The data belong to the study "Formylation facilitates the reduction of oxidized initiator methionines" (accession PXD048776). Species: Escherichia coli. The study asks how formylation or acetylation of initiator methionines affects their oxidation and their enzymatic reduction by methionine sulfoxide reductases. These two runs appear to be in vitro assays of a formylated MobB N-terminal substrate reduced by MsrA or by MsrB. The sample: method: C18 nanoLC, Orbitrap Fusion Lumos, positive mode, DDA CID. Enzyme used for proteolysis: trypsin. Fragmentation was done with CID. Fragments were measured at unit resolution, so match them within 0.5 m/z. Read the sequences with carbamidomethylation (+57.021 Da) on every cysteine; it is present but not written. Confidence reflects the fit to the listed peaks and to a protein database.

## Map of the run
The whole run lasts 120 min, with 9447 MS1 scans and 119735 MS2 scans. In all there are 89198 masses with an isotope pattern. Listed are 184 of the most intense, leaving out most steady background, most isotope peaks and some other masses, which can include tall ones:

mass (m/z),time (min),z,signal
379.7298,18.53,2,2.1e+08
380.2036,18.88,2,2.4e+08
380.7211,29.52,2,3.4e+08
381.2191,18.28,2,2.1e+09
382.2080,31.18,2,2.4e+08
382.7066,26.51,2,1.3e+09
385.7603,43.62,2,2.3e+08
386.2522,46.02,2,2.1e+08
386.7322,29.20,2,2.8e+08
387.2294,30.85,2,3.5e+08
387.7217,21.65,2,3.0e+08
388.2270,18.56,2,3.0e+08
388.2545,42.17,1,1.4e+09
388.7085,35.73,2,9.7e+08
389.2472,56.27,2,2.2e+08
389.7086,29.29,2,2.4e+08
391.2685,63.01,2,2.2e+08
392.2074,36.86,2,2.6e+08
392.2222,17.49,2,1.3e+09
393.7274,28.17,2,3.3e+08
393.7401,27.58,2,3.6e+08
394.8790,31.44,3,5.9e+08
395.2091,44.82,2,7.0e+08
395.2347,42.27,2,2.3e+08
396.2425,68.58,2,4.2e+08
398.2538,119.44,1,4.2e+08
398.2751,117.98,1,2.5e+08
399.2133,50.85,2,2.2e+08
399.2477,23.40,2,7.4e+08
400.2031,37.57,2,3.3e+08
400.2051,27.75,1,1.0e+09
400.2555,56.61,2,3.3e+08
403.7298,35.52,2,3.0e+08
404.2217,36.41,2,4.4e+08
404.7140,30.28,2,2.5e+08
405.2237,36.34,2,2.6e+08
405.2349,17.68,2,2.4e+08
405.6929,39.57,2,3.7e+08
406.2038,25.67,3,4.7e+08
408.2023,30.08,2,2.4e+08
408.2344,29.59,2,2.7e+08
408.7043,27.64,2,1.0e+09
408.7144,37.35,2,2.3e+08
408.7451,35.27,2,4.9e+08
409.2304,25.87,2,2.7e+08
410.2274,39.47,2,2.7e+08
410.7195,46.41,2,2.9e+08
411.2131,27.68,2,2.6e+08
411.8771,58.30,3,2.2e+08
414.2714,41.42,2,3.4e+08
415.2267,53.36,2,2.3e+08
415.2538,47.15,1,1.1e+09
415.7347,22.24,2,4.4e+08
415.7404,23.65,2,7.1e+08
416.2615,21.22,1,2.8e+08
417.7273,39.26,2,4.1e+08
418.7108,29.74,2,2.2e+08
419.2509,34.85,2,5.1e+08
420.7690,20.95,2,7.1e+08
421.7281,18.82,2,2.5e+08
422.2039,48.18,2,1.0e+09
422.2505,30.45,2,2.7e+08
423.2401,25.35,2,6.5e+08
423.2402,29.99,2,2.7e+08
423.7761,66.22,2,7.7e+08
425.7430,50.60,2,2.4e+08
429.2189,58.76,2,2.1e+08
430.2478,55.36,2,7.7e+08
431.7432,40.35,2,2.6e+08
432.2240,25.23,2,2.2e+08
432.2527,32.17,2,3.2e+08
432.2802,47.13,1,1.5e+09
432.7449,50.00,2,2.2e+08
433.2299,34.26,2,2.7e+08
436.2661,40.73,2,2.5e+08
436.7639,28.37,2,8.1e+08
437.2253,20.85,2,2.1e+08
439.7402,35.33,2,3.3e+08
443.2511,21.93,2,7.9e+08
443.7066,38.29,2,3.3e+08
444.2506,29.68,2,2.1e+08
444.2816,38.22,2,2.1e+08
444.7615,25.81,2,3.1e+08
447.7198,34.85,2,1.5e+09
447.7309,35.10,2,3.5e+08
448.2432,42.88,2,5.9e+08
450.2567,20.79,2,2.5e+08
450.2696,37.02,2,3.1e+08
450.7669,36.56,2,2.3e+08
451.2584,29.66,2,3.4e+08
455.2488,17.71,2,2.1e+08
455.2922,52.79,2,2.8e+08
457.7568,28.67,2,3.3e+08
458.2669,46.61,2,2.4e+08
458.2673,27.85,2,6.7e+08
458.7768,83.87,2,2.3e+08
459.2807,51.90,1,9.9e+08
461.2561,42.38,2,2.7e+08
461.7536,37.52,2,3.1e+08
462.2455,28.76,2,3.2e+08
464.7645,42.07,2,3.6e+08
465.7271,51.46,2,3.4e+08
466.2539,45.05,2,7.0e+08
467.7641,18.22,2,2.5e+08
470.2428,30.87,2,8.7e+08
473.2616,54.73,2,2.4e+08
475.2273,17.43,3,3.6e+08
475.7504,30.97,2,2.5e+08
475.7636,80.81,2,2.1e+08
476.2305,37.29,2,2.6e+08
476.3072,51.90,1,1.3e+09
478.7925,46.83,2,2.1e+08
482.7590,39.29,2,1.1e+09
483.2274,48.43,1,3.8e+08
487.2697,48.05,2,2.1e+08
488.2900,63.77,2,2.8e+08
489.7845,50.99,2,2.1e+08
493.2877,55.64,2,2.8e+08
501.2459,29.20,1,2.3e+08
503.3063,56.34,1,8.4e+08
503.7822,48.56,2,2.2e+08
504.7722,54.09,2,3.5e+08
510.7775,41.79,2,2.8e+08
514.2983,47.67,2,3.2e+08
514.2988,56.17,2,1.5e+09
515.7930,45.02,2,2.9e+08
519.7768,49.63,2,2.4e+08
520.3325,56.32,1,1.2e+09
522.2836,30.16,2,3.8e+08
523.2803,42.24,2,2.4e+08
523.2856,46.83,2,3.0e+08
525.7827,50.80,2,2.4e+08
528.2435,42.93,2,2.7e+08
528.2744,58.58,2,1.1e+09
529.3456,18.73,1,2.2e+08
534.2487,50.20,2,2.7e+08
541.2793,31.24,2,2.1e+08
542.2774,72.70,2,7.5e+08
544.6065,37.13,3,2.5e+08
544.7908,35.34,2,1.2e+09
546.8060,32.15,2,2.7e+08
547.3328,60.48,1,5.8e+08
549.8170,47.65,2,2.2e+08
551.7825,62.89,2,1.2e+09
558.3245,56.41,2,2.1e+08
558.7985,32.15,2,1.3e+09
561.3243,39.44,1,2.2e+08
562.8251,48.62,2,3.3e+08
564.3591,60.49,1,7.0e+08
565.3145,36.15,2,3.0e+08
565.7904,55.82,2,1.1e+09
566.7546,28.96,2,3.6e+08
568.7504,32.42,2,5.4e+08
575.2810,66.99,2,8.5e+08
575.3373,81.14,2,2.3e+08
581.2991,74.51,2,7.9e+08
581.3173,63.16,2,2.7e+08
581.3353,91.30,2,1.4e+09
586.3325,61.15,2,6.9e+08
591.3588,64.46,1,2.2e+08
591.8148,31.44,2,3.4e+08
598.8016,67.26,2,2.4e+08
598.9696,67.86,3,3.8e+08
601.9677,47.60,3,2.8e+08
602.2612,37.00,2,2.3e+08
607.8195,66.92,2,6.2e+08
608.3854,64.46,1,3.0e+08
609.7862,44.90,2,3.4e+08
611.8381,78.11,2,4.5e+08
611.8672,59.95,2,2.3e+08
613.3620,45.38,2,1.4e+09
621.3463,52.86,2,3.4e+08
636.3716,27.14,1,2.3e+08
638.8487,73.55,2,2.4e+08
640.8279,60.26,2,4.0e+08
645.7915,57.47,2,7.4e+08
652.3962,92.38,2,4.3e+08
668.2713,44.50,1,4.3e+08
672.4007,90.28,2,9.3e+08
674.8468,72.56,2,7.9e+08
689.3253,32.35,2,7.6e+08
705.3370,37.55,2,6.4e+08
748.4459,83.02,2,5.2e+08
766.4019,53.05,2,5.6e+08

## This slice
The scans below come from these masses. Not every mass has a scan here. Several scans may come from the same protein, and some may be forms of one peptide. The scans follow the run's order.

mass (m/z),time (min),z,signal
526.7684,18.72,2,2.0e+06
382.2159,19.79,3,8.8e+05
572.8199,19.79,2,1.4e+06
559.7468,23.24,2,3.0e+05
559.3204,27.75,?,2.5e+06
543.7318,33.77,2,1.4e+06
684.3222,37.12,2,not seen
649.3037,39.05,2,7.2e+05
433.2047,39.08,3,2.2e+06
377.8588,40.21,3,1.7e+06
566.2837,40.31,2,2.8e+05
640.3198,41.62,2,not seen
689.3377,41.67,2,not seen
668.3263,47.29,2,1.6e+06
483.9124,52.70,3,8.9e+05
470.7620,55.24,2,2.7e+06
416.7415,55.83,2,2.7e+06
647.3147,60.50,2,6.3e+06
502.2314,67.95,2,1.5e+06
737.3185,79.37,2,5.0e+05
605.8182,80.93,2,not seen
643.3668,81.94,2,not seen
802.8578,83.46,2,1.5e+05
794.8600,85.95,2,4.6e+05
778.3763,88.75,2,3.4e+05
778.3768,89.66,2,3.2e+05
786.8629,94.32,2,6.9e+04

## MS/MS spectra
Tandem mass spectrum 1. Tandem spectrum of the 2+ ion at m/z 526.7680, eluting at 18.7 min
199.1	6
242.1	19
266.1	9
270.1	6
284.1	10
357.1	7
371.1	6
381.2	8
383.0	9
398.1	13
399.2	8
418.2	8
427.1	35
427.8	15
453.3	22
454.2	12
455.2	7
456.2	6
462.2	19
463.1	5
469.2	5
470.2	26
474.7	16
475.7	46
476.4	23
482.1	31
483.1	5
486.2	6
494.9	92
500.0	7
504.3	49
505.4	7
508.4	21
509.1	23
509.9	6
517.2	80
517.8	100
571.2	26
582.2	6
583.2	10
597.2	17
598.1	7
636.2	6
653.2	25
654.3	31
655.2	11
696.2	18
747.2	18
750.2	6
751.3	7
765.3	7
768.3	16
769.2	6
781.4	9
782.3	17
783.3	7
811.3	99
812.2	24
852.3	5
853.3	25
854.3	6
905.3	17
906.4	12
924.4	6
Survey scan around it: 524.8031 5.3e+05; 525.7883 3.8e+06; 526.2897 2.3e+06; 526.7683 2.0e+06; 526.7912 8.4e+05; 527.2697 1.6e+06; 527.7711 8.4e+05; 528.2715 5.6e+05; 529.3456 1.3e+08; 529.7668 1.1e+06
Peak labels:
| m/z | ion |
|---|---|
| 242.1 | b(2)+ |
| 357.1 | b(3)+ |
| 381.2 | y(3)+ |
| 456.2 | b(4)+ |
| 470.2 | y(8)++ |
| 482.1 | y(4)+ |
| 483.1 | y(4)+ isotope |
| 517.8 | precursor-H2O++ |
| 571.2 | b(5)+ |
| 597.2 | y(5)+ |
| 598.1 | y(5)+ isotope |
| 654.3 | b(6)-H2O+ |
| 655.2 | b(6)-H2O+ isotope |
| 696.2 | y(6)+ |
| 811.3 | y(7)+ |
| 812.2 | y(7)+ isotope |
Top hit: LKDVDTSM[Oxidation]K
P(correct): 0.99
Source protein: UDP-N-acetylglucosamine 1-carboxyvinyltransferase (murA, P0A749)

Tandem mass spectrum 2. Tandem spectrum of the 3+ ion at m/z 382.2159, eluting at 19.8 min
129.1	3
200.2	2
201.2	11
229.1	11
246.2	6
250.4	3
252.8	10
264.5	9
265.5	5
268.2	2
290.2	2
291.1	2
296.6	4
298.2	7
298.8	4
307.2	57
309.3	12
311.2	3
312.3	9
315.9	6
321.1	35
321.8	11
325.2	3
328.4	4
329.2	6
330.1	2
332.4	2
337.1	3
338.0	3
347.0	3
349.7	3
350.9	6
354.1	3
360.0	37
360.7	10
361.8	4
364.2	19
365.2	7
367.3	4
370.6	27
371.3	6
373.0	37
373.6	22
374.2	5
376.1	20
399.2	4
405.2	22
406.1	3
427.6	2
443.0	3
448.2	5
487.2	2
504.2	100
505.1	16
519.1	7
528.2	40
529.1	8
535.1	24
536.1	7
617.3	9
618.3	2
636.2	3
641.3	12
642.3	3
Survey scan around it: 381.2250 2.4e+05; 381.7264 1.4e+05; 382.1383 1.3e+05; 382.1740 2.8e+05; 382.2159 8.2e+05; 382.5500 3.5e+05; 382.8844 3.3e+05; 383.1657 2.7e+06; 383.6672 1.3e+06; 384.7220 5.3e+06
Peak labels:
| m/z | ion |
|---|---|
| 252.8 | y(5)++ |
| 264.5 | b(5)++ |
| 291.1 | y(3)+ |
| 309.3 | y(6)++ |
| 312.3 | b(6)-H2O++ |
| 321.1 | b(6)++ |
| 370.6 | b(7)++ |
| 373.6 | y(7)++ |
| 399.2 | b(4)+ |
| 405.2 | y(4)+ |
| 406.1 | y(4)+ isotope |
| 504.2 | y(5)+ |
| 505.1 | y(5)+ isotope |
| 528.2 | b(5)+ |
| 529.1 | b(5)+ isotope |
| 617.3 | y(6)+ |
| 618.3 | y(6)+ isotope |
| 641.3 | b(6)+ |
| 642.3 | b(6)+ isotope |
Top hit: KAAQEIVNSGK
P(correct): 0.98
Source protein: ATP-dependent 6-phosphofructokinase isozyme 2 (pfkB, P06999)

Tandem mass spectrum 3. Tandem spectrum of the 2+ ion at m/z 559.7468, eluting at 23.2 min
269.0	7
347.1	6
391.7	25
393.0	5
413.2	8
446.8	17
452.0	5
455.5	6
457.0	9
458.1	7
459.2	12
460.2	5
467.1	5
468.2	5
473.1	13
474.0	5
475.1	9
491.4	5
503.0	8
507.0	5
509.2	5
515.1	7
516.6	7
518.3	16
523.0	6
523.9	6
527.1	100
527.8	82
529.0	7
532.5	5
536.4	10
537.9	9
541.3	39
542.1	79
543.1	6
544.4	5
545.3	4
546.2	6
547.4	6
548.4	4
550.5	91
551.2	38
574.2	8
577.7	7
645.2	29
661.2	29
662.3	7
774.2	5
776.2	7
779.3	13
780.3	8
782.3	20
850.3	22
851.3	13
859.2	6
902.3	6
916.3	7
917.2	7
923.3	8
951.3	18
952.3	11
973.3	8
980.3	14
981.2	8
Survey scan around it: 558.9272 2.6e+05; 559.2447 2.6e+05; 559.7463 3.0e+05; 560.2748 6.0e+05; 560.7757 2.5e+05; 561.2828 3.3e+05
Peak labels:
| m/z | ion |
|---|---|
| 347.1 | y(3)+ |
| 457.0 | b(4)+ |
| 475.1 | y(4)+ |
| 550.5 | precursor-H2O++ |
| 551.2 | precursor-NH3++ |
| 661.2 | y(5)+ |
| 662.3 | y(5)+ isotope |
| 776.2 | y(6)+ |
| 923.3 | y(7)+ |
| 980.3 | y(8)+ |
| 981.2 | y(8)+ isotope |
Top hit: HGM[Oxidation]DWQTAR picked at isotope +1
P(correct): 0.85
Source protein: Lipopolysaccharide heptosyltransferase 1 (waaC, P24173)

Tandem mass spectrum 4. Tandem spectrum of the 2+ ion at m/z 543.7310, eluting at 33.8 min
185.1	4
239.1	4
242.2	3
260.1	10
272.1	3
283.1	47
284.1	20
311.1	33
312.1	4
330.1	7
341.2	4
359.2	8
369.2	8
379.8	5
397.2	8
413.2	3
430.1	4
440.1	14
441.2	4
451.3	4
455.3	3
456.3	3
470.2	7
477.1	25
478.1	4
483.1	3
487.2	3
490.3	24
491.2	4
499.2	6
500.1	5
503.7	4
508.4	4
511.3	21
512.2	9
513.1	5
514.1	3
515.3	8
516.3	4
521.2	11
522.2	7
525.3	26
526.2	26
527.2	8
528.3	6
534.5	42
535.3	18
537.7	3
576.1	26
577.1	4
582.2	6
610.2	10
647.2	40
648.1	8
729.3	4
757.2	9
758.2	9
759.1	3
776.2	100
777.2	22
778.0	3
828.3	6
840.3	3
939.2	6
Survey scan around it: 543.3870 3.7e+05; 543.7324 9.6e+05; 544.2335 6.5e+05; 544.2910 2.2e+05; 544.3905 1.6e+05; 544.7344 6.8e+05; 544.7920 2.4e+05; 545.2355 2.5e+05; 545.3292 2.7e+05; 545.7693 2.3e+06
Peak labels:
| m/z | ion |
|---|---|
| 239.1 | y(4)++ |
| 283.1 | a(2)+ |
| 311.1 | b(2)+ |
| 330.1 | y(3)+ |
| 440.1 | b(3)+ |
| 441.2 | b(3)+ isotope |
| 470.2 | y(8)++ |
| 477.1 | y(4)+ |
| 478.1 | y(4)+ isotope |
| 483.1 | a(4)+ |
| 511.3 | b(4)+ |
| 512.2 | b(4)+ isotope |
| 534.5 | precursor-H2O++ |
| 576.1 | y(5)+ |
| 577.1 | y(5)+ isotope |
| 582.2 | a(5)+ |
| 610.2 | b(5)+ |
| 647.2 | y(6)+ |
| 648.1 | y(6)+ isotope |
| 729.3 | a(6)+ |
| 757.2 | b(6)+ |
| 776.2 | y(7)+ |
| 777.2 | y(7)+ isotope |
| 939.2 | y(8)+ |
Top hit: FYEAVM[Oxidation]SSH
P(correct): 0.99
Source protein: Ribonuclease R (rnr, P21499)

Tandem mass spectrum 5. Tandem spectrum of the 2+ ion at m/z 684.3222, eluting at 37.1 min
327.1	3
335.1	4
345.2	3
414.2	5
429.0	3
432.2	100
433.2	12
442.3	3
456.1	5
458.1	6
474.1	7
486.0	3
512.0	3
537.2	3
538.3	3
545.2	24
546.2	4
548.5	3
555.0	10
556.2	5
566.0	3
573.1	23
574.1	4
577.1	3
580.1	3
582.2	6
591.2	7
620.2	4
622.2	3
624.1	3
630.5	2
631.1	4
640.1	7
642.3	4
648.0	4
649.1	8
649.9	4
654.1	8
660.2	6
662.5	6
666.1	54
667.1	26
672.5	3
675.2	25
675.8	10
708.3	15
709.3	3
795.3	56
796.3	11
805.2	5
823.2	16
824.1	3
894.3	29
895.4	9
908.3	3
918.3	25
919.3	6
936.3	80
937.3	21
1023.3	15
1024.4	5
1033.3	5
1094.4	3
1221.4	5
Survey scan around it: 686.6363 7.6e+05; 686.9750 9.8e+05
Peak labels:
| m/z | ion |
|---|---|
| 327.1 | b(4)-H2O+ |
| 335.1 | y(3)+ |
| 345.2 | b(4)+ |
| 414.2 | y(4)-H2O+ |
| 432.2 | y(4)+ |
| 433.2 | y(4)+ isotope |
| 456.1 | b(5)-H2O+ |
| 474.1 | b(5)+ |
| 545.2 | y(5)+ |
| 546.2 | y(5)+ isotope |
| 555.0 | b(6)-H2O+ |
| 556.2 | b(6)-H2O+ isotope |
| 573.1 | b(6)+ |
| 574.1 | b(6)+ isotope |
| 591.2 | y(11)++ |
| 642.3 | b(7)-H2O+ |
| 660.2 | b(7)+ |
| 675.2 | precursor-H2O++ |
| 708.3 | y(6)+ |
| 709.3 | y(6)+ isotope |
| 795.3 | y(7)+ |
| 796.3 | y(7)+ isotope |
| 805.2 | b(8)-H2O+ |
| 823.2 | b(8)+ |
| 824.1 | b(8)+ isotope |
| 894.3 | y(8)+ |
| 895.4 | y(8)+ isotope |
| 908.3 | a(9)+ |
| 918.3 | b(9)-H2O+ |
| 919.3 | b(9)-H2O+ isotope |
| 936.3 | b(9)+ |
| 937.3 | b(9)+ isotope |
| 1023.3 | y(9)+ |
| 1024.4 | y(9)+ isotope |
| 1033.3 | b(10)+ |
| 1094.4 | y(10)+ |
| 1221.4 | b(12)+ |
Top hit: ADSAEVSM[Dioxidation]IPSTK
P(correct): 0.90
Source protein: Probable transcriptional regulatory protein YebC (yebC, P67176)

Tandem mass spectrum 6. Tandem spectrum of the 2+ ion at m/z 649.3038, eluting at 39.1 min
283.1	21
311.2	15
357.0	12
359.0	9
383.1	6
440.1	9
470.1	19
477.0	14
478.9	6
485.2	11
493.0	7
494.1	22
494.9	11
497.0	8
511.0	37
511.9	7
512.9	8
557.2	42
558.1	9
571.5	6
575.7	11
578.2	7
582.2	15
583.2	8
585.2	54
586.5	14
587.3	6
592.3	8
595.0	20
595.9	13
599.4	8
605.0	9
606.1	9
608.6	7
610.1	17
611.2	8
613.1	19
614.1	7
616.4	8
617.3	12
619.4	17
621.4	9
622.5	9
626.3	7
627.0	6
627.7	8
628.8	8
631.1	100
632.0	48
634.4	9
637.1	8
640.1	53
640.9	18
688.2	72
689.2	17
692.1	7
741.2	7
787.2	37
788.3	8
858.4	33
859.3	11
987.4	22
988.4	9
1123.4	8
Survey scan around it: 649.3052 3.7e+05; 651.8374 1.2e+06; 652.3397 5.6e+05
Compared with scan 4, this peptide measures about 211.15 Da heavier. Shared peaks include that scan's b(2)+, b(3)+, b(4)+ and b(5)+. Moved by the same mass, divided by the ion's charge: scan 4's y(4)+ to 688.2 (y(6)+ here), y(5)+ to 787.2 (y(7)+ here), y(6)+ to 858.4 (y(8)+ here), y(7)+ to 987.4 (y(9)+ here), y(8)++ to 575.7 (y(10)++ here).
Peak labels:
| m/z | ion |
|---|---|
| 283.1 | a(2)+ |
| 311.2 | b(2)+ |
| 383.1 | y(3)+ |
| 440.1 | b(3)+ |
| 470.1 | y(4)+ |
| 493.0 | b(4)-H2O+ |
| 494.1 | y(9)++ or b(4)-NH3+ |
| 511.0 | b(4)+ |
| 511.9 | b(4)+ isotope |
| 557.2 | y(5)+ |
| 558.1 | y(5)+ isotope |
| 575.7 | y(10)++ |
| 582.2 | a(5)+ |
| 610.1 | b(5)+ |
| 611.2 | b(5)+ isotope |
| 640.1 | precursor-H2O++ |
| 688.2 | y(6)+ |
| 689.2 | y(6)+ isotope |
| 741.2 | b(6)+ |
| 787.2 | y(7)+ |
| 788.3 | y(7)+ isotope |
| 858.4 | y(8)+ |
| 859.3 | y(8)+ isotope |
| 987.4 | y(9)+ |
| 988.4 | y(9)+ isotope |
| 1123.4 | b(10)+ |
Top hit: FYEAVMSSHAR
P(correct): 0.99
Source protein: Ribonuclease R (rnr, P21499)

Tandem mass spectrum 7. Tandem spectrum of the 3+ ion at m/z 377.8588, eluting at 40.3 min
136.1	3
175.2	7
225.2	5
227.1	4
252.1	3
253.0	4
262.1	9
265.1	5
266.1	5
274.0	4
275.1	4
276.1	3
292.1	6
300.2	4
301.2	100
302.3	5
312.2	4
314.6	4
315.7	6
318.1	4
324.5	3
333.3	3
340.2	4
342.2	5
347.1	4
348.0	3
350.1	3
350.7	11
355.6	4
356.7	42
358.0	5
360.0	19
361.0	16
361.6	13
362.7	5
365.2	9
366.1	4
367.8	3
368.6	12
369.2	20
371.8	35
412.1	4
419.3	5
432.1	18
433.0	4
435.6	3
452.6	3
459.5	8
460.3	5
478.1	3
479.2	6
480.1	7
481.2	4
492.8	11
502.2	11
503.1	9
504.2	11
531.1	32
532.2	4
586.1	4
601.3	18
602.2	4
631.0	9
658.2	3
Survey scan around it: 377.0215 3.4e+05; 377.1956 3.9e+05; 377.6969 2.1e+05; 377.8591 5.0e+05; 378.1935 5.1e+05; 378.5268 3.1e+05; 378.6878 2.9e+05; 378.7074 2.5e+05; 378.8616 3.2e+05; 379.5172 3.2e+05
Peak labels:
| m/z | ion |
|---|---|
| 262.1 | y(2)+ |
| 301.2 | y(5)++ |
| 350.7 | y(6)++ |
| 371.8 | precursor-H2O+++ |
| 432.1 | b(3)+ |
| 433.0 | b(3)+ isotope |
| 492.8 | y(8)++ |
| 504.2 | y(4)+ |
| 531.1 | b(4)+ |
| 532.2 | b(4)+ isotope |
| 601.3 | y(5)+ |
| 602.2 | y(5)+ isotope |
Top hit: FM[Oxidation]HVPELSR
P(correct): 0.99
Source protein: UDP-N-acetylglucosamine 1-carboxyvinyltransferase (murA, P0A749)

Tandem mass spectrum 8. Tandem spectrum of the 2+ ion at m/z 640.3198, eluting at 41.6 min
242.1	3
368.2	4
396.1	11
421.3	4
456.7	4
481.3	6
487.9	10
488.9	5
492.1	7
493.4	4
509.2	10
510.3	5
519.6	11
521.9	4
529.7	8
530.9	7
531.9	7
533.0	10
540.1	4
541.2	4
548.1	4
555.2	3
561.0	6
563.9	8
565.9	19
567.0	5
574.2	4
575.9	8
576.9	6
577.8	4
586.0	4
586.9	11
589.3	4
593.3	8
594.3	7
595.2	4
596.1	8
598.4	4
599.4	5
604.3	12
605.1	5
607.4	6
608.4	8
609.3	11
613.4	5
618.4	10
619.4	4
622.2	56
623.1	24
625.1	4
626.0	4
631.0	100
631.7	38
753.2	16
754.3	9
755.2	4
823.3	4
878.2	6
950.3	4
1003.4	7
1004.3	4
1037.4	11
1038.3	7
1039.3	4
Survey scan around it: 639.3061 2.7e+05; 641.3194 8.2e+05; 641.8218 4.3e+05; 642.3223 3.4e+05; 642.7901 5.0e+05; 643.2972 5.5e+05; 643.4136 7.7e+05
Peak labels:
| m/z | ion |
|---|---|
| 242.1 | b(2)+ |
| 396.1 | b(5)-NH3+ |
| 421.3 | y(3)+ |
| 492.1 | y(4)+ |
| 509.2 | b(6)-NH3+ |
| 519.6 | y(10)++ |
| 575.9 | y(11)++ |
| 593.3 | y(5)+ |
| 631.0 | precursor-H2O++ |
| 631.7 | precursor-NH3++ |
| 753.2 | y(6)+ |
| 754.3 | y(6)+ isotope |
| 1037.4 | y(10)+ |
| 1038.3 | y(10)+ isotope |
Top hit: QIGGGLCTAM[Oxidation]VR picked at isotope +1
P(correct): 0.99
Source protein: Bacterial microcompartment shell protein EutM (eutM, P0ABF4)

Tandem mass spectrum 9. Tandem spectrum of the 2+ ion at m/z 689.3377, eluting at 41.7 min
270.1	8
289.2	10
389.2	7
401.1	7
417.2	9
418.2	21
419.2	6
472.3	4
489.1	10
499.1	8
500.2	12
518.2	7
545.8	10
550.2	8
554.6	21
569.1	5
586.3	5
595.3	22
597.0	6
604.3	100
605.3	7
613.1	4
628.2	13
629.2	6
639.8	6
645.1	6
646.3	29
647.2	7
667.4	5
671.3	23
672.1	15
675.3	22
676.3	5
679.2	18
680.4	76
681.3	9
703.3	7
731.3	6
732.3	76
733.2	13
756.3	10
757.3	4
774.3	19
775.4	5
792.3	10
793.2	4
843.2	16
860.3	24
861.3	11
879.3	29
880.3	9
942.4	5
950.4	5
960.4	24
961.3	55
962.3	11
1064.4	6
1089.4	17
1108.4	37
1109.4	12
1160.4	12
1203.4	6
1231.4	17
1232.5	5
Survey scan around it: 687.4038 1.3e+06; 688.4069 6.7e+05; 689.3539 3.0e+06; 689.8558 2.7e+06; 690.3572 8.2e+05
Peak labels:
| m/z | ion |
|---|---|
| 499.1 | b(5)+ |
| 550.2 | y(4)+ |
| 586.3 | b(6)+ |
| 671.3 | a(7)+ |
| 679.2 | y(5)+ |
| 680.4 | precursor-H2O++ |
| 774.3 | y(6)-H2O+ |
| 792.3 | y(6)+ |
| 793.2 | y(6)+ isotope |
| 879.3 | y(7)+ |
| 880.3 | y(7)+ isotope |
| 950.4 | y(8)+ |
| 1064.4 | y(9)+ |
| 1203.4 | b(11)+ |
Top hit: LAENASLEEM[Oxidation]VR
P(correct): 0.99
Source protein: ATP-dependent 6-phosphofructokinase isozyme 2 (pfkB, P06999)

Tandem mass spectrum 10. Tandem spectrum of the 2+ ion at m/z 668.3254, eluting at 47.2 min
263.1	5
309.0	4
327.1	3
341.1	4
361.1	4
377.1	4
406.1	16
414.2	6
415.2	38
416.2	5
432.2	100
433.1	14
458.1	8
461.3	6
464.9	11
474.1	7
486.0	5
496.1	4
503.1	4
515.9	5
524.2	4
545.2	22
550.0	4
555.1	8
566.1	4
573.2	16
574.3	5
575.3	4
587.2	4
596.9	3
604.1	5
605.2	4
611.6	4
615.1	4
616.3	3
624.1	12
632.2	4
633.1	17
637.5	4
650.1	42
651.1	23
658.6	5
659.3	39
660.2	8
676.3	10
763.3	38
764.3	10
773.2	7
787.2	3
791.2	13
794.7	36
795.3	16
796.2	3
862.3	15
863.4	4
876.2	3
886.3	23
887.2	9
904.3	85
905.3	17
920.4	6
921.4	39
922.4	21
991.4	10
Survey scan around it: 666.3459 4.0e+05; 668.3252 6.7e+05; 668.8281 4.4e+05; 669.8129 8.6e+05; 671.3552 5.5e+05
Against scan 5, the neutral mass is about 31.99 Da lighter. The peaks in common include scan 5's b(5)+, b(6)+, y(4)+ and y(5)+. Shifted by that mass: that scan's b(8)+ to 791.2, b(9)+ to 904.3, y(6)+ to 676.3, y(7)+ to 763.3, y(8)+ to 862.3.
Peak labels:
| m/z | ion |
|---|---|
| 327.1 | b(4)-H2O+ |
| 414.2 | y(4)-H2O+ |
| 432.2 | y(4)+ |
| 433.1 | y(4)+ isotope |
| 474.1 | b(5)+ |
| 545.2 | y(5)+ |
| 555.1 | b(6)-H2O+ |
| 573.2 | b(6)+ |
| 574.3 | b(6)+ isotope |
| 632.2 | a(7)+ |
| 659.3 | precursor-H2O++ |
| 676.3 | y(6)+ |
| 763.3 | y(7)+ |
| 764.3 | y(7)+ isotope |
| 773.2 | b(8)-H2O+ |
| 791.2 | b(8)+ |
| 862.3 | y(8)+ |
| 863.4 | y(8)+ isotope |
| 886.3 | b(9)-H2O+ |
| 887.2 | b(9)-H2O+ isotope |
| 904.3 | b(9)+ |
| 905.3 | b(9)+ isotope |
| 991.4 | y(9)+ |
Top hit: ADSAEVSMIPSTK
P(correct): 0.99
Source protein: Probable transcriptional regulatory protein YebC (yebC, P67176)

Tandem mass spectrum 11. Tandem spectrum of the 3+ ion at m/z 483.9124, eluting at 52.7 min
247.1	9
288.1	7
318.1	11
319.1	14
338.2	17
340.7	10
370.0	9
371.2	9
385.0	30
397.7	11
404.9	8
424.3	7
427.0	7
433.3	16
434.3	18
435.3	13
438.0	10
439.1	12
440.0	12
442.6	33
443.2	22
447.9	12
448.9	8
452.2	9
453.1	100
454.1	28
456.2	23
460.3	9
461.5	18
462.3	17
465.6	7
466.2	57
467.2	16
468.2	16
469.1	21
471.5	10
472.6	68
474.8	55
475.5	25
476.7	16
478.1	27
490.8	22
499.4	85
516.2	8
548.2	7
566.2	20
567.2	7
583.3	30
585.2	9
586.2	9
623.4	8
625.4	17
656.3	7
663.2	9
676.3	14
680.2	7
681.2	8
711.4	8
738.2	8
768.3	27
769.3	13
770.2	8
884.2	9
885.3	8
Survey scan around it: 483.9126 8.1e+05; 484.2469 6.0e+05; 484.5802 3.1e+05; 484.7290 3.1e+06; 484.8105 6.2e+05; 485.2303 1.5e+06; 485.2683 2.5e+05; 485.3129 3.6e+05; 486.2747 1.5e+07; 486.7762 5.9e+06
Peak labels:
| m/z | ion |
|---|---|
| 338.2 | y(2)+ |
| 340.7 | y(5)++ |
| 397.7 | y(6)++ |
| 424.3 | y(7)-H2O++ |
| 433.3 | y(7)++ |
| 442.6 | b(7)++ |
| 453.1 | y(3)+ |
| 454.1 | y(3)+ isotope |
| 456.2 | b(3)+ |
| 478.1 | precursor-H2O+++ |
| 499.4 | b(8)++ |
| 566.2 | y(4)+ |
| 585.2 | b(4)+ |
| 656.3 | b(5)+ |
| 680.2 | y(5)+ |
Top hit: RWLEANNIDYR
P(correct): 0.99
Source protein: Protein YffB (yffB, P24178)

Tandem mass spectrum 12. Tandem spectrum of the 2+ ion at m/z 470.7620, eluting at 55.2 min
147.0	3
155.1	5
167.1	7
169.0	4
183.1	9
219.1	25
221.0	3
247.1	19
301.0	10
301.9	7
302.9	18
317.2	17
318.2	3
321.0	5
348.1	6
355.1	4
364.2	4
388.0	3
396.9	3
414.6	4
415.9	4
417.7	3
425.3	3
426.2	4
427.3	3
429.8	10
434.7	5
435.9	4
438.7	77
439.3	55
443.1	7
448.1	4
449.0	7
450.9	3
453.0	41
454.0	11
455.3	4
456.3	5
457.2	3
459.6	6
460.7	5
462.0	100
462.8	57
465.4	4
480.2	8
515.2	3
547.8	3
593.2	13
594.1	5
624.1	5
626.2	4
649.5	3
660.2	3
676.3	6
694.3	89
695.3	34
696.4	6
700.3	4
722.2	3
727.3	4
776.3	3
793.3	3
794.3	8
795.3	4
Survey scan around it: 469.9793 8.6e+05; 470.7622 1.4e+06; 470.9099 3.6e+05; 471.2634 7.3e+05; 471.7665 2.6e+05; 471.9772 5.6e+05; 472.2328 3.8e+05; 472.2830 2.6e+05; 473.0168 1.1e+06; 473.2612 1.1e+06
Peak labels:
| m/z | ion |
|---|---|
| 147.0 | y(1)+ |
| 219.1 | a(2)+ |
| 247.1 | b(2)+ |
| 317.2 | y(3)+ |
| 348.1 | b(3)+ |
| 443.1 | b(4)-H2O+ |
| 462.0 | precursor-H2O++ |
| 480.2 | y(4)+ |
| 593.2 | y(5)+ |
| 594.1 | y(5)+ isotope |
| 624.1 | b(5)+ |
| 676.3 | y(6)-H2O+ |
| 694.3 | y(6)+ |
| 695.3 | y(6)+ isotope |
| 794.3 | b(7)+ |
| 795.3 | b(7)+ isotope |
Top hit: M[Oxidation]VTLYGIK
P(correct): 0.99
Source protein: Protein YffB (yffB, P24178)

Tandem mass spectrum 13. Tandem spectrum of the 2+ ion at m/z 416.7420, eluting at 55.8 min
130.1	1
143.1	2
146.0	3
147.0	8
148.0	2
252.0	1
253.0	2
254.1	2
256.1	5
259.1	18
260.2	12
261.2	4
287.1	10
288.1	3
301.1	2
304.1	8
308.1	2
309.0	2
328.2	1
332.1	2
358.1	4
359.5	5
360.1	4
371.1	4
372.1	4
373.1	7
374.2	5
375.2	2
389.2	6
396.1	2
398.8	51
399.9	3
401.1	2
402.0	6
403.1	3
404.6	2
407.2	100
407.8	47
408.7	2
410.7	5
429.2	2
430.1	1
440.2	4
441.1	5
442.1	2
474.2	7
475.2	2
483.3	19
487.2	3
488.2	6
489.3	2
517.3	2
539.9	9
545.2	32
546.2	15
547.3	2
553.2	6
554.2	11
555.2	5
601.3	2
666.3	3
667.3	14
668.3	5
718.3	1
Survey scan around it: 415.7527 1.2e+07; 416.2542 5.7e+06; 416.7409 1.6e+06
Peak labels:
| m/z | ion |
|---|---|
| 147.0 | y(1)+ |
| 287.1 | b(5)++ |
| 407.8 | precursor-H2O++ |
Top hit: ETKDVLK
P(correct): 0.35
Source protein: HNH nuclease domain-containing protein (C4TIH2), if the peptide is right

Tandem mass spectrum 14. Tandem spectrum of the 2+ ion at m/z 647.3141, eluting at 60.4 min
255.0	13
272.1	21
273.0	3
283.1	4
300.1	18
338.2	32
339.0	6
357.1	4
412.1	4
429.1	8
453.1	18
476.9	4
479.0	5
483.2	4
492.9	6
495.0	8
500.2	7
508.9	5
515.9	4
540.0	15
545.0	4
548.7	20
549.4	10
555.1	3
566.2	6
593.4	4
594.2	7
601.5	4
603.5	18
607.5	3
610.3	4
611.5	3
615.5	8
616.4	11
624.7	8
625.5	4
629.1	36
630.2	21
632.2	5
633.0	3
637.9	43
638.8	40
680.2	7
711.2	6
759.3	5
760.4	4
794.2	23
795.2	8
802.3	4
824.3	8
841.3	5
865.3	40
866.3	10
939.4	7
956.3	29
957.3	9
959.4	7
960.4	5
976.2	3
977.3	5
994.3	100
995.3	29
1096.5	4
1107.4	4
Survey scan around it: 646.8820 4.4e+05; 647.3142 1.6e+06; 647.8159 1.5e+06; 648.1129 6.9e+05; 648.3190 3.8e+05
Compared with scan 11, this peptide measures about 156.10 Da lighter. Shared peaks include that scan's y(2)+, y(3)+, y(4)+ and y(5)+. Shifted by that mass: that scan's b(3)+ to 300.1 (b(2)+ here), b(4)+ to 429.1 (b(3)+ here), b(5)+ to 500.2 (b(4)+ here).
Peak labels:
| m/z | ion |
|---|---|
| 272.1 | a(2)+ |
| 300.1 | b(2)+ |
| 338.2 | y(2)+ |
| 429.1 | b(3)+ |
| 453.1 | y(3)+ |
| 500.2 | b(4)+ |
| 566.2 | y(4)+ |
| 637.9 | precursor-H2O++ |
| 680.2 | y(5)+ |
| 711.2 | b(6)-NH3+ |
| 794.2 | y(6)+ |
| 795.2 | y(6)+ isotope |
| 824.3 | b(7)-NH3+ |
| 841.3 | b(7)+ |
| 865.3 | y(7)+ |
| 866.3 | y(7)+ isotope |
| 939.4 | b(8)-NH3+ |
| 956.3 | b(8)+ |
| 957.3 | b(8)+ isotope |
| 977.3 | y(8)-NH3+ |
| 994.3 | y(8)+ |
| 995.3 | y(8)+ isotope |
| 1107.4 | y(9)+ |
Top hit: WLEANNIDYR
P(correct): 0.99
Source protein: Protein YffB (yffB, P24178)

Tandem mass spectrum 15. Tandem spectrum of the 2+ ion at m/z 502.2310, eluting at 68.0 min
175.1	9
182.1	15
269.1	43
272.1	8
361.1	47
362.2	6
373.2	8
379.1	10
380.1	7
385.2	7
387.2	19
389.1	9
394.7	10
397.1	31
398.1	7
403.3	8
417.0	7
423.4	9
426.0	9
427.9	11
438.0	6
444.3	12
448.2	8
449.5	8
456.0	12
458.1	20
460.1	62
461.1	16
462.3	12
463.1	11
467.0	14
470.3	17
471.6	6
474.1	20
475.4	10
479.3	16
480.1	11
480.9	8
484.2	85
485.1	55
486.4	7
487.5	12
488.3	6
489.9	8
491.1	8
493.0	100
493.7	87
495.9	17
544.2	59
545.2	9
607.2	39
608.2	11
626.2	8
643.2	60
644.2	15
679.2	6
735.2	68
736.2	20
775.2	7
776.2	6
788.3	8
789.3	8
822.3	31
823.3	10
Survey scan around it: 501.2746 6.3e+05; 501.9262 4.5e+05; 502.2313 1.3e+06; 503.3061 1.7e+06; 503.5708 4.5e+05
Peak labels:
| m/z | ion |
|---|---|
| 182.1 | y(1)+ |
| 269.1 | y(2)+ |
| 361.1 | b(4)+ |
| 362.2 | b(4)+ isotope |
| 379.1 | y(3)-H2O+ |
| 397.1 | y(3)+ |
| 398.1 | y(3)+ isotope |
| 460.1 | b(5)+ |
| 461.1 | b(5)+ isotope |
| 493.0 | precursor-H2O++ |
| 544.2 | y(4)+ |
| 545.2 | y(4)+ isotope |
| 607.2 | b(6)+ |
| 608.2 | b(6)+ isotope |
| 626.2 | y(5)-NH3+ |
| 643.2 | y(5)+ |
| 644.2 | y(5)+ isotope |
| 735.2 | b(7)+ |
| 736.2 | b(7)+ isotope |
| 822.3 | b(8)+ |
| 823.3 | b(8)+ isotope |
Top hit: GVGM[Oxidation]VFQSY
P(correct): 0.99
Source protein: Maltose/maltodextrin import ATP-binding protein MalK (malK, P68188)

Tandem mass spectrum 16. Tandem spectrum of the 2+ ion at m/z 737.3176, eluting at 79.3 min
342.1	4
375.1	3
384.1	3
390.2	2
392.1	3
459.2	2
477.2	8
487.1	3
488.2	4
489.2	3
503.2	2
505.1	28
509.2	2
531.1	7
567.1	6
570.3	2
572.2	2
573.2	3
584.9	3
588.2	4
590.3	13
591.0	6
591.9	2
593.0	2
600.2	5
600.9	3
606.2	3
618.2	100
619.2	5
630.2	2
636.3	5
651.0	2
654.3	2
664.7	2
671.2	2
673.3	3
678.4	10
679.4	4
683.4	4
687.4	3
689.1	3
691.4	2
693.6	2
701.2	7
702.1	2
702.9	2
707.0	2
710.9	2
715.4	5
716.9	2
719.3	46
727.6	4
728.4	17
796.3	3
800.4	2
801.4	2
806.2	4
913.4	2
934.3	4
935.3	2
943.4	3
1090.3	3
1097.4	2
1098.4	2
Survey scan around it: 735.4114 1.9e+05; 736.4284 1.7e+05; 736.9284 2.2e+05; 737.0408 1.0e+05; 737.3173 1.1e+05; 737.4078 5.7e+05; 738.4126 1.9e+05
Peak labels:
| m/z | ion |
|---|---|
| 384.1 | y(3)+ |
| 531.1 | y(4)+ |
| 651.0 | b(6)-NH3+ |
| 678.4 | y(5)+ |
| 679.4 | y(5)+ isotope |
| 728.4 | precursor-H2O++ |
| 796.3 | b(7)+ |
| 806.2 | y(6)+ |
| 934.3 | y(7)+ |
| 935.3 | y(7)+ isotope |
| 943.4 | b(8)+ |
| 1090.3 | b(9)+ |
| 1097.4 | y(8)+ |
Top hit: SDSSYQQFFHEV
P(correct): 0.90
Source protein: Protein YffB (yffB, P24178)

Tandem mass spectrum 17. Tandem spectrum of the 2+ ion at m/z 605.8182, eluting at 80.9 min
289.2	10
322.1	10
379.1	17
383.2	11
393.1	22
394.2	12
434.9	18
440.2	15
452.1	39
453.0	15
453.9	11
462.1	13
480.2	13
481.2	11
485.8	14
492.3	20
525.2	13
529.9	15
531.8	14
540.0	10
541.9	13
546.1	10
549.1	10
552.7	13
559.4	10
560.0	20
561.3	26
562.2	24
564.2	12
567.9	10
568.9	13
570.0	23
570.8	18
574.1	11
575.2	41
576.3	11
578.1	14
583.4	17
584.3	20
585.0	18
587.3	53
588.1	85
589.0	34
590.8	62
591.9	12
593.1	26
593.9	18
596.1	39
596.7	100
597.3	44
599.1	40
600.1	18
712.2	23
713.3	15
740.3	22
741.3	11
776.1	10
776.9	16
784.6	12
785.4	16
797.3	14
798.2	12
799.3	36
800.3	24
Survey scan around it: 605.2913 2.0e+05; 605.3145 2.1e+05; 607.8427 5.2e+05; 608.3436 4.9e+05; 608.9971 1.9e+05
Peak labels:
| m/z | ion |
|---|---|
| 289.2 | y(2)+ |
| 322.1 | b(3)-H2O+ |
| 383.2 | a(4)+ |
| 393.1 | b(4)-H2O+ |
| 452.1 | y(3)+ |
| 453.0 | y(3)+ isotope |
| 480.2 | b(5)-H2O+ |
| 596.1 | precursor-H2O++ |
| 599.1 | y(4)+ |
| 600.1 | y(4)+ isotope |
| 712.2 | y(5)+ |
| 740.3 | b(7)-H2O+ |
| 741.3 | b(7)-H2O+ isotope |
| 799.3 | y(6)+ |
| 800.3 | y(6)+ isotope |
Top hit: EPLASLFYNR picked at isotope +1
P(correct): 0.99
Source protein: Lipopolysaccharide heptosyltransferase 1 (waaC, P24173)

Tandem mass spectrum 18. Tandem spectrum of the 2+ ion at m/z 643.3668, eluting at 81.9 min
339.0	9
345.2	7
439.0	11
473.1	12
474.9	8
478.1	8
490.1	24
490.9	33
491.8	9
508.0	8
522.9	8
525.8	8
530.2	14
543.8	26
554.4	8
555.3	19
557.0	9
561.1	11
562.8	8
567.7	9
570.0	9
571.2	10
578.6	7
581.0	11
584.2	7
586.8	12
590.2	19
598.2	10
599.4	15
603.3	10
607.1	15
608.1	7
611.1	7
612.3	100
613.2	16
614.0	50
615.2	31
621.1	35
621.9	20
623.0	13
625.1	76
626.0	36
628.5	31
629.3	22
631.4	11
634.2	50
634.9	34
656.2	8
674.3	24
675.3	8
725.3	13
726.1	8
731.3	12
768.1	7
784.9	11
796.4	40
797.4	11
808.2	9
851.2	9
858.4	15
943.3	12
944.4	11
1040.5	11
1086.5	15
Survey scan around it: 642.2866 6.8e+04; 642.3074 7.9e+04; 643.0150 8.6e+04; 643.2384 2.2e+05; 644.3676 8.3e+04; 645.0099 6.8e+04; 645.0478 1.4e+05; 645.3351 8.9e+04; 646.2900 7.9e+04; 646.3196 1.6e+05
Peak labels:
| m/z | ion |
|---|---|
| 345.2 | y(3)+ |
| 490.1 | b(4)+ |
| 508.0 | y(9)++ |
| 555.3 | y(5)+ |
| 561.1 | b(5)+ |
| 612.3 | y(6)+ |
| 613.2 | y(6)+ isotope |
| 634.2 | precursor-H2O++ |
| 656.2 | b(6)-H2O+ |
| 674.3 | b(6)+ |
| 675.3 | b(6)+ isotope |
| 725.3 | y(7)+ |
| 726.1 | y(7)+ isotope |
| 731.3 | b(7)+ |
| 796.4 | y(8)+ |
| 797.4 | y(8)+ isotope |
| 1040.5 | b(10)+ |
Top hit: ASIW[Dioxidation]ALGPLVAR
P(correct): 0.85
Source protein: UDP-N-acetylglucosamine 1-carboxyvinyltransferase (murA, P0A749)

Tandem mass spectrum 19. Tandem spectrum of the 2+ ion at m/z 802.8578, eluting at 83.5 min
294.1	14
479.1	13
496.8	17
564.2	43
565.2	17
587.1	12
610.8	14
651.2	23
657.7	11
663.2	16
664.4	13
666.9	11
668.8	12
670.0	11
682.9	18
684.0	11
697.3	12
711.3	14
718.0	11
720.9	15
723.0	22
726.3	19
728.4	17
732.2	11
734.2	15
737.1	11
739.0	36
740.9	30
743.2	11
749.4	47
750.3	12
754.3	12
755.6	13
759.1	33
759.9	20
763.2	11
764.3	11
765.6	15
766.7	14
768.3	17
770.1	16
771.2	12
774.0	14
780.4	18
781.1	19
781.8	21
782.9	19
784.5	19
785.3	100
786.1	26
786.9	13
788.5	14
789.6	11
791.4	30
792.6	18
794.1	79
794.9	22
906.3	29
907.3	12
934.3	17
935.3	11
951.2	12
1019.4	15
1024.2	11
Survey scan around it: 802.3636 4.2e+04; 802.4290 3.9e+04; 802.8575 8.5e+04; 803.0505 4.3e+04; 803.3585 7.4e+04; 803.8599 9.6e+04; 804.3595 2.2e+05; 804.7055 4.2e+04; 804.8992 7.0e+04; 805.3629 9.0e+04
Peak labels:
| m/z | ion |
|---|---|
| 294.1 | y(2)+ |
| 564.2 | y(5)+ |
| 565.2 | y(5)+ isotope |
| 663.2 | y(6)+ |
| 791.4 | y(7)+ |
| 794.1 | precursor-H2O++ |
| 906.3 | y(8)+ |
| 907.3 | y(8)+ isotope |
| 1019.4 | y(9)+ |
| 1024.2 | b(8)-NH3+ |
Top hit: CDFM[Dioxidation]LDQVGNVFK
P(correct): 0.90
Source protein: Ribonuclease R (rnr, P21499)

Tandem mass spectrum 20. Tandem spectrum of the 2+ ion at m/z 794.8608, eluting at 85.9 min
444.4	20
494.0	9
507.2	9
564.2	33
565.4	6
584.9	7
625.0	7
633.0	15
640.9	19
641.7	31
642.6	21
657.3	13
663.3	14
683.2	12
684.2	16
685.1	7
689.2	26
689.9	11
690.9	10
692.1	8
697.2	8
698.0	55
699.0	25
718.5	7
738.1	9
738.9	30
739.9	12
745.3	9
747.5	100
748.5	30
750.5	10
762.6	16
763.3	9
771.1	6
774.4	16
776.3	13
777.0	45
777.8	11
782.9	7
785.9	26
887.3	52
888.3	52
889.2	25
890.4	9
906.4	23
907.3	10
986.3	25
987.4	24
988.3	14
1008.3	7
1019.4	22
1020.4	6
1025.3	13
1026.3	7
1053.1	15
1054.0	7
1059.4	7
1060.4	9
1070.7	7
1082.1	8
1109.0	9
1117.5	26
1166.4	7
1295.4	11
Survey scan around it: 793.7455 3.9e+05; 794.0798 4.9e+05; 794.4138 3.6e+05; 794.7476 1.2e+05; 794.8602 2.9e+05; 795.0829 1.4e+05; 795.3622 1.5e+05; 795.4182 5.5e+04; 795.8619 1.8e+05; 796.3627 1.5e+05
Compared with scan 19, the neutral mass is about 15.99 Da lighter. The peaks in common include scan 19's y(5)+, y(6)+, y(8)+ and y(9)+.
Peak labels:
| m/z | ion |
|---|---|
| 507.2 | y(4)+ |
| 564.2 | y(5)+ |
| 565.4 | y(5)+ isotope |
| 657.3 | y(11)++ |
| 663.3 | y(6)+ |
| 683.2 | b(5)+ |
| 774.4 | y(7)-NH3+ |
| 785.9 | precursor-H2O++ |
| 906.4 | y(8)+ |
| 907.3 | y(8)+ isotope |
| 1008.3 | b(8)-NH3+ |
| 1019.4 | y(9)+ |
| 1020.4 | y(9)+ isotope |
| 1025.3 | b(8)+ |
| 1026.3 | b(8)+ isotope |
| 1166.4 | y(10)+ |
| 1295.4 | b(11)+ |
Top hit: CDFM[Oxidation]LDQVGNVFK
P(correct): 0.99
Source protein: Ribonuclease R (rnr, P21499)

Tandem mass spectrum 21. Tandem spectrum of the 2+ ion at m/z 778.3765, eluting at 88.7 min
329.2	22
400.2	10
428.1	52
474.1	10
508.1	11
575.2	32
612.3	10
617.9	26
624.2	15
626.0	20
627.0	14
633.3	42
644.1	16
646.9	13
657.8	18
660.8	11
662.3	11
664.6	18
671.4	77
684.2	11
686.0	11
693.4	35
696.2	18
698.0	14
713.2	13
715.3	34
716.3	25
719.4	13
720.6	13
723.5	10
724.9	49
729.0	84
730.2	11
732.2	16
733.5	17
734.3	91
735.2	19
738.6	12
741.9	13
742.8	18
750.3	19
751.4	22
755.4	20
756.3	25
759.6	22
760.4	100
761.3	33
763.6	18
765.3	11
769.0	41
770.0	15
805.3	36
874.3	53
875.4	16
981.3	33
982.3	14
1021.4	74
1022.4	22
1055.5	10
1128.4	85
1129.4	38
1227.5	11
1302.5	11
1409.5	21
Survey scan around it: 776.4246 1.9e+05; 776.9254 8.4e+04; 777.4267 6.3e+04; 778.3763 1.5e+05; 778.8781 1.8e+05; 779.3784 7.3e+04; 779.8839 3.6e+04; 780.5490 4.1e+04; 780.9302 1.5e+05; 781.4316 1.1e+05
Peak labels:
| m/z | ion |
|---|---|
| 329.2 | b(3)+ |
| 400.2 | a(4)+ |
| 428.1 | b(4)+ |
| 474.1 | y(4)+ |
| 575.2 | b(5)+ |
| 671.4 | y(11)++ |
| 750.3 | y(6)+ |
| 769.0 | precursor-H2O++ |
| 981.3 | y(8)+ |
| 982.3 | y(8)+ isotope |
| 1128.4 | y(9)+ |
| 1129.4 | y(9)+ isotope |
| 1227.5 | y(10)+ |
| 1409.5 | b(12)+ |
Top hit: DVNVFCAP[Oxidation]YDLVK
P(correct): 0.55
Source protein: UDP-N-acetylglucosamine 1-carboxyvinyltransferase (murA, P0A749), if the peptide is right

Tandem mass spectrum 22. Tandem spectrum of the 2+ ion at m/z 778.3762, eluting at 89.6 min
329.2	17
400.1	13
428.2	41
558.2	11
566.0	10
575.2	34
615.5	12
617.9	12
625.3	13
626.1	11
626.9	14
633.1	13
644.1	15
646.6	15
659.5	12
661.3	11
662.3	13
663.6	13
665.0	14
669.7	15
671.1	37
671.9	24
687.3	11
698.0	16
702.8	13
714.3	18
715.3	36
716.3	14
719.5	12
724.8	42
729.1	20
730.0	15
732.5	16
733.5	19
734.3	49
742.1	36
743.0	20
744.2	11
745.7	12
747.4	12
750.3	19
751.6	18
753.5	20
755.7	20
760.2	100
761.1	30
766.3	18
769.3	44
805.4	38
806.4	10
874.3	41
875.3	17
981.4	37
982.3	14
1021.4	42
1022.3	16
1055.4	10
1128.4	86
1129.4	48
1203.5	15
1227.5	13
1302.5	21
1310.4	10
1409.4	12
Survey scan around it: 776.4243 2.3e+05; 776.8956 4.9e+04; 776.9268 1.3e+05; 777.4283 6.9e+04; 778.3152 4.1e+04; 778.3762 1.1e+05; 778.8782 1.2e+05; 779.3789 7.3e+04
Peak labels:
| m/z | ion |
|---|---|
| 329.2 | b(3)+ |
| 400.1 | a(4)+ |
| 428.2 | b(4)+ |
| 558.2 | b(5)-NH3+ |
| 575.2 | b(5)+ |
| 671.1 | y(11)++ |
| 750.3 | y(6)+ |
| 769.3 | precursor-H2O++ |
| 981.4 | y(8)+ |
| 982.3 | y(8)+ isotope |
| 1128.4 | y(9)+ |
| 1129.4 | y(9)+ isotope |
| 1227.5 | y(10)+ |
| 1310.4 | b(11)+ |
Top hit: DVNVFCAP[Oxidation]YDLVK
P(correct): 0.70
Source protein: UDP-N-acetylglucosamine 1-carboxyvinyltransferase (murA, P0A749), if the peptide is right

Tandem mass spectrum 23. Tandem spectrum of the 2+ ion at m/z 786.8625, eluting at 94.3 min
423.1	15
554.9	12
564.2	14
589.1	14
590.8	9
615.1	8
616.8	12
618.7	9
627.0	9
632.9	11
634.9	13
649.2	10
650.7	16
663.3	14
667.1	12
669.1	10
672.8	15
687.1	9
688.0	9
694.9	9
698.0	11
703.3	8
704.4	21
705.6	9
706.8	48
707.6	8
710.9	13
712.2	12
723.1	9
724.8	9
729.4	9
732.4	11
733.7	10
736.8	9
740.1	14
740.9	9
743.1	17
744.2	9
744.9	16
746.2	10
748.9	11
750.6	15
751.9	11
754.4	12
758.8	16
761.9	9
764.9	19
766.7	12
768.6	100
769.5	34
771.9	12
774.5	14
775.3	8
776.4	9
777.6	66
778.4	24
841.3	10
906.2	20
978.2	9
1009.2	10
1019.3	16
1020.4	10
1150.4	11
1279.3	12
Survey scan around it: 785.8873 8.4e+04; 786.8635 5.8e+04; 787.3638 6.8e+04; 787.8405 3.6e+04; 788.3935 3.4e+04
Compared with scan 20, the neutral mass is about 16.00 Da lighter. Shared peaks include scan 20's y(5)+, y(6)+, y(8)+ and y(9)+. Shifted by that mass: that scan's b(5)+ to 667.1, b(8)+ to 1009.2, b(11)+ to 1279.3, y(10)+ to 1150.4.
Peak labels:
| m/z | ion |
|---|---|
| 423.1 | b(3)+ |
| 564.2 | y(5)+ |
| 649.2 | b(5)-H2O+ or y(11)++ |
| 663.3 | y(6)+ |
| 667.1 | b(5)+ |
| 706.8 | y(12)++ |
| 777.6 | precursor-H2O++ |
| 906.2 | y(8)+ |
| 1009.2 | b(8)+ |
| 1019.3 | y(9)+ |
| 1020.4 | y(9)+ isotope |
| 1150.4 | y(10)+ |
| 1279.3 | b(11)+ |
Top hit: CDFMLDQVGNVFK
P(correct): 0.99
Source protein: Ribonuclease R (rnr, P21499)

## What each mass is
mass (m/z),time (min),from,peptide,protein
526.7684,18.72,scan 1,LKDVDTSM[Oxidation]K,murA
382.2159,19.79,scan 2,KAAQEIVNSGK,pfkB
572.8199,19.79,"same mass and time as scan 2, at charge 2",KAAQEIVNSGK,pfkB
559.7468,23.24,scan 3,HGM[Oxidation]DWQTAR picked at isotope +1,waaC
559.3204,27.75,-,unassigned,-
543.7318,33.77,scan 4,FYEAVM[Oxidation]SSH,rnr
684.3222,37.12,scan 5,ADSAEVSM[Dioxidation]IPSTK,yebC
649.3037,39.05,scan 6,FYEAVMSSHAR,rnr
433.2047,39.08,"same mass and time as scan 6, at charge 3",FYEAVMSSHAR,rnr
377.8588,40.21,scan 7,FM[Oxidation]HVPELSR,murA
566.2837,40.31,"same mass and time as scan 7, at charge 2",FM[Oxidation]HVPELSR,murA
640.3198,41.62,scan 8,QIGGGLCTAM[Oxidation]VR picked at isotope +1,eutM
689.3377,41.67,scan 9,LAENASLEEM[Oxidation]VR,pfkB
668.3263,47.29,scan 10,ADSAEVSMIPSTK,yebC
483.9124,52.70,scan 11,RWLEANNIDYR,yffB
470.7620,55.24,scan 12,M[Oxidation]VTLYGIK,yffB
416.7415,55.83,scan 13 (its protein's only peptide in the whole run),ETKDVLK (only a guess),"HNH nuclease domain-containing protein (C4TIH2), if the peptide is right (rests on one peptide)"
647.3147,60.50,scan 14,WLEANNIDYR,yffB
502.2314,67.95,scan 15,GVGM[Oxidation]VFQSY,malK
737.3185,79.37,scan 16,SDSSYQQFFHEV,yffB
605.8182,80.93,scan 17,EPLASLFYNR picked at isotope +1,waaC
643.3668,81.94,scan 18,ASIW[Dioxidation]ALGPLVAR,murA
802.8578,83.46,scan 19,CDFM[Dioxidation]LDQVGNVFK,rnr
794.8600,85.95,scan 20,CDFM[Oxidation]LDQVGNVFK,rnr
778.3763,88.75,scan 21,DVNVFCAP[Oxidation]YDLVK (uncertain),"murA, if the peptide is right"
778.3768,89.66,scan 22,DVNVFCAP[Oxidation]YDLVK (uncertain),"murA, if the peptide is right"
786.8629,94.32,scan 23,CDFMLDQVGNVFK,rnr

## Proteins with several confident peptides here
- Scans 1, 7 and 18: 3 peptides of UDP-N-acetylglucosamine 1-carboxyvinyltransferase (murA, P0A749). These scans cover residues 47-55, 92-103 and 332-340 of its 419 residues. Scans 21 and 22 may belong here too.
- Scans 2 and 9: 2 peptides of ATP-dependent 6-phosphofructokinase isozyme 2 (pfkB, P06999). These scans cover residues 207-217 and 266-277 of its 309 residues.
- Scans 3 and 17: 2 peptides of Lipopolysaccharide heptosyltransferase 1 (waaC, P24173). These scans cover residues 112-130 of its 319 residues.
- Scans 4, 6, 19, 20 and 23: 3 peptides of Ribonuclease R (rnr, P21499). These scans cover residues 370-380 and 636-648 of its 813 residues.
- Scans 11, 12, 14 and 16: 4 peptides of Protein YffB (yffB, P24178). These scans cover residues 1-8, 18-28 and 107-118 of its 118 residues.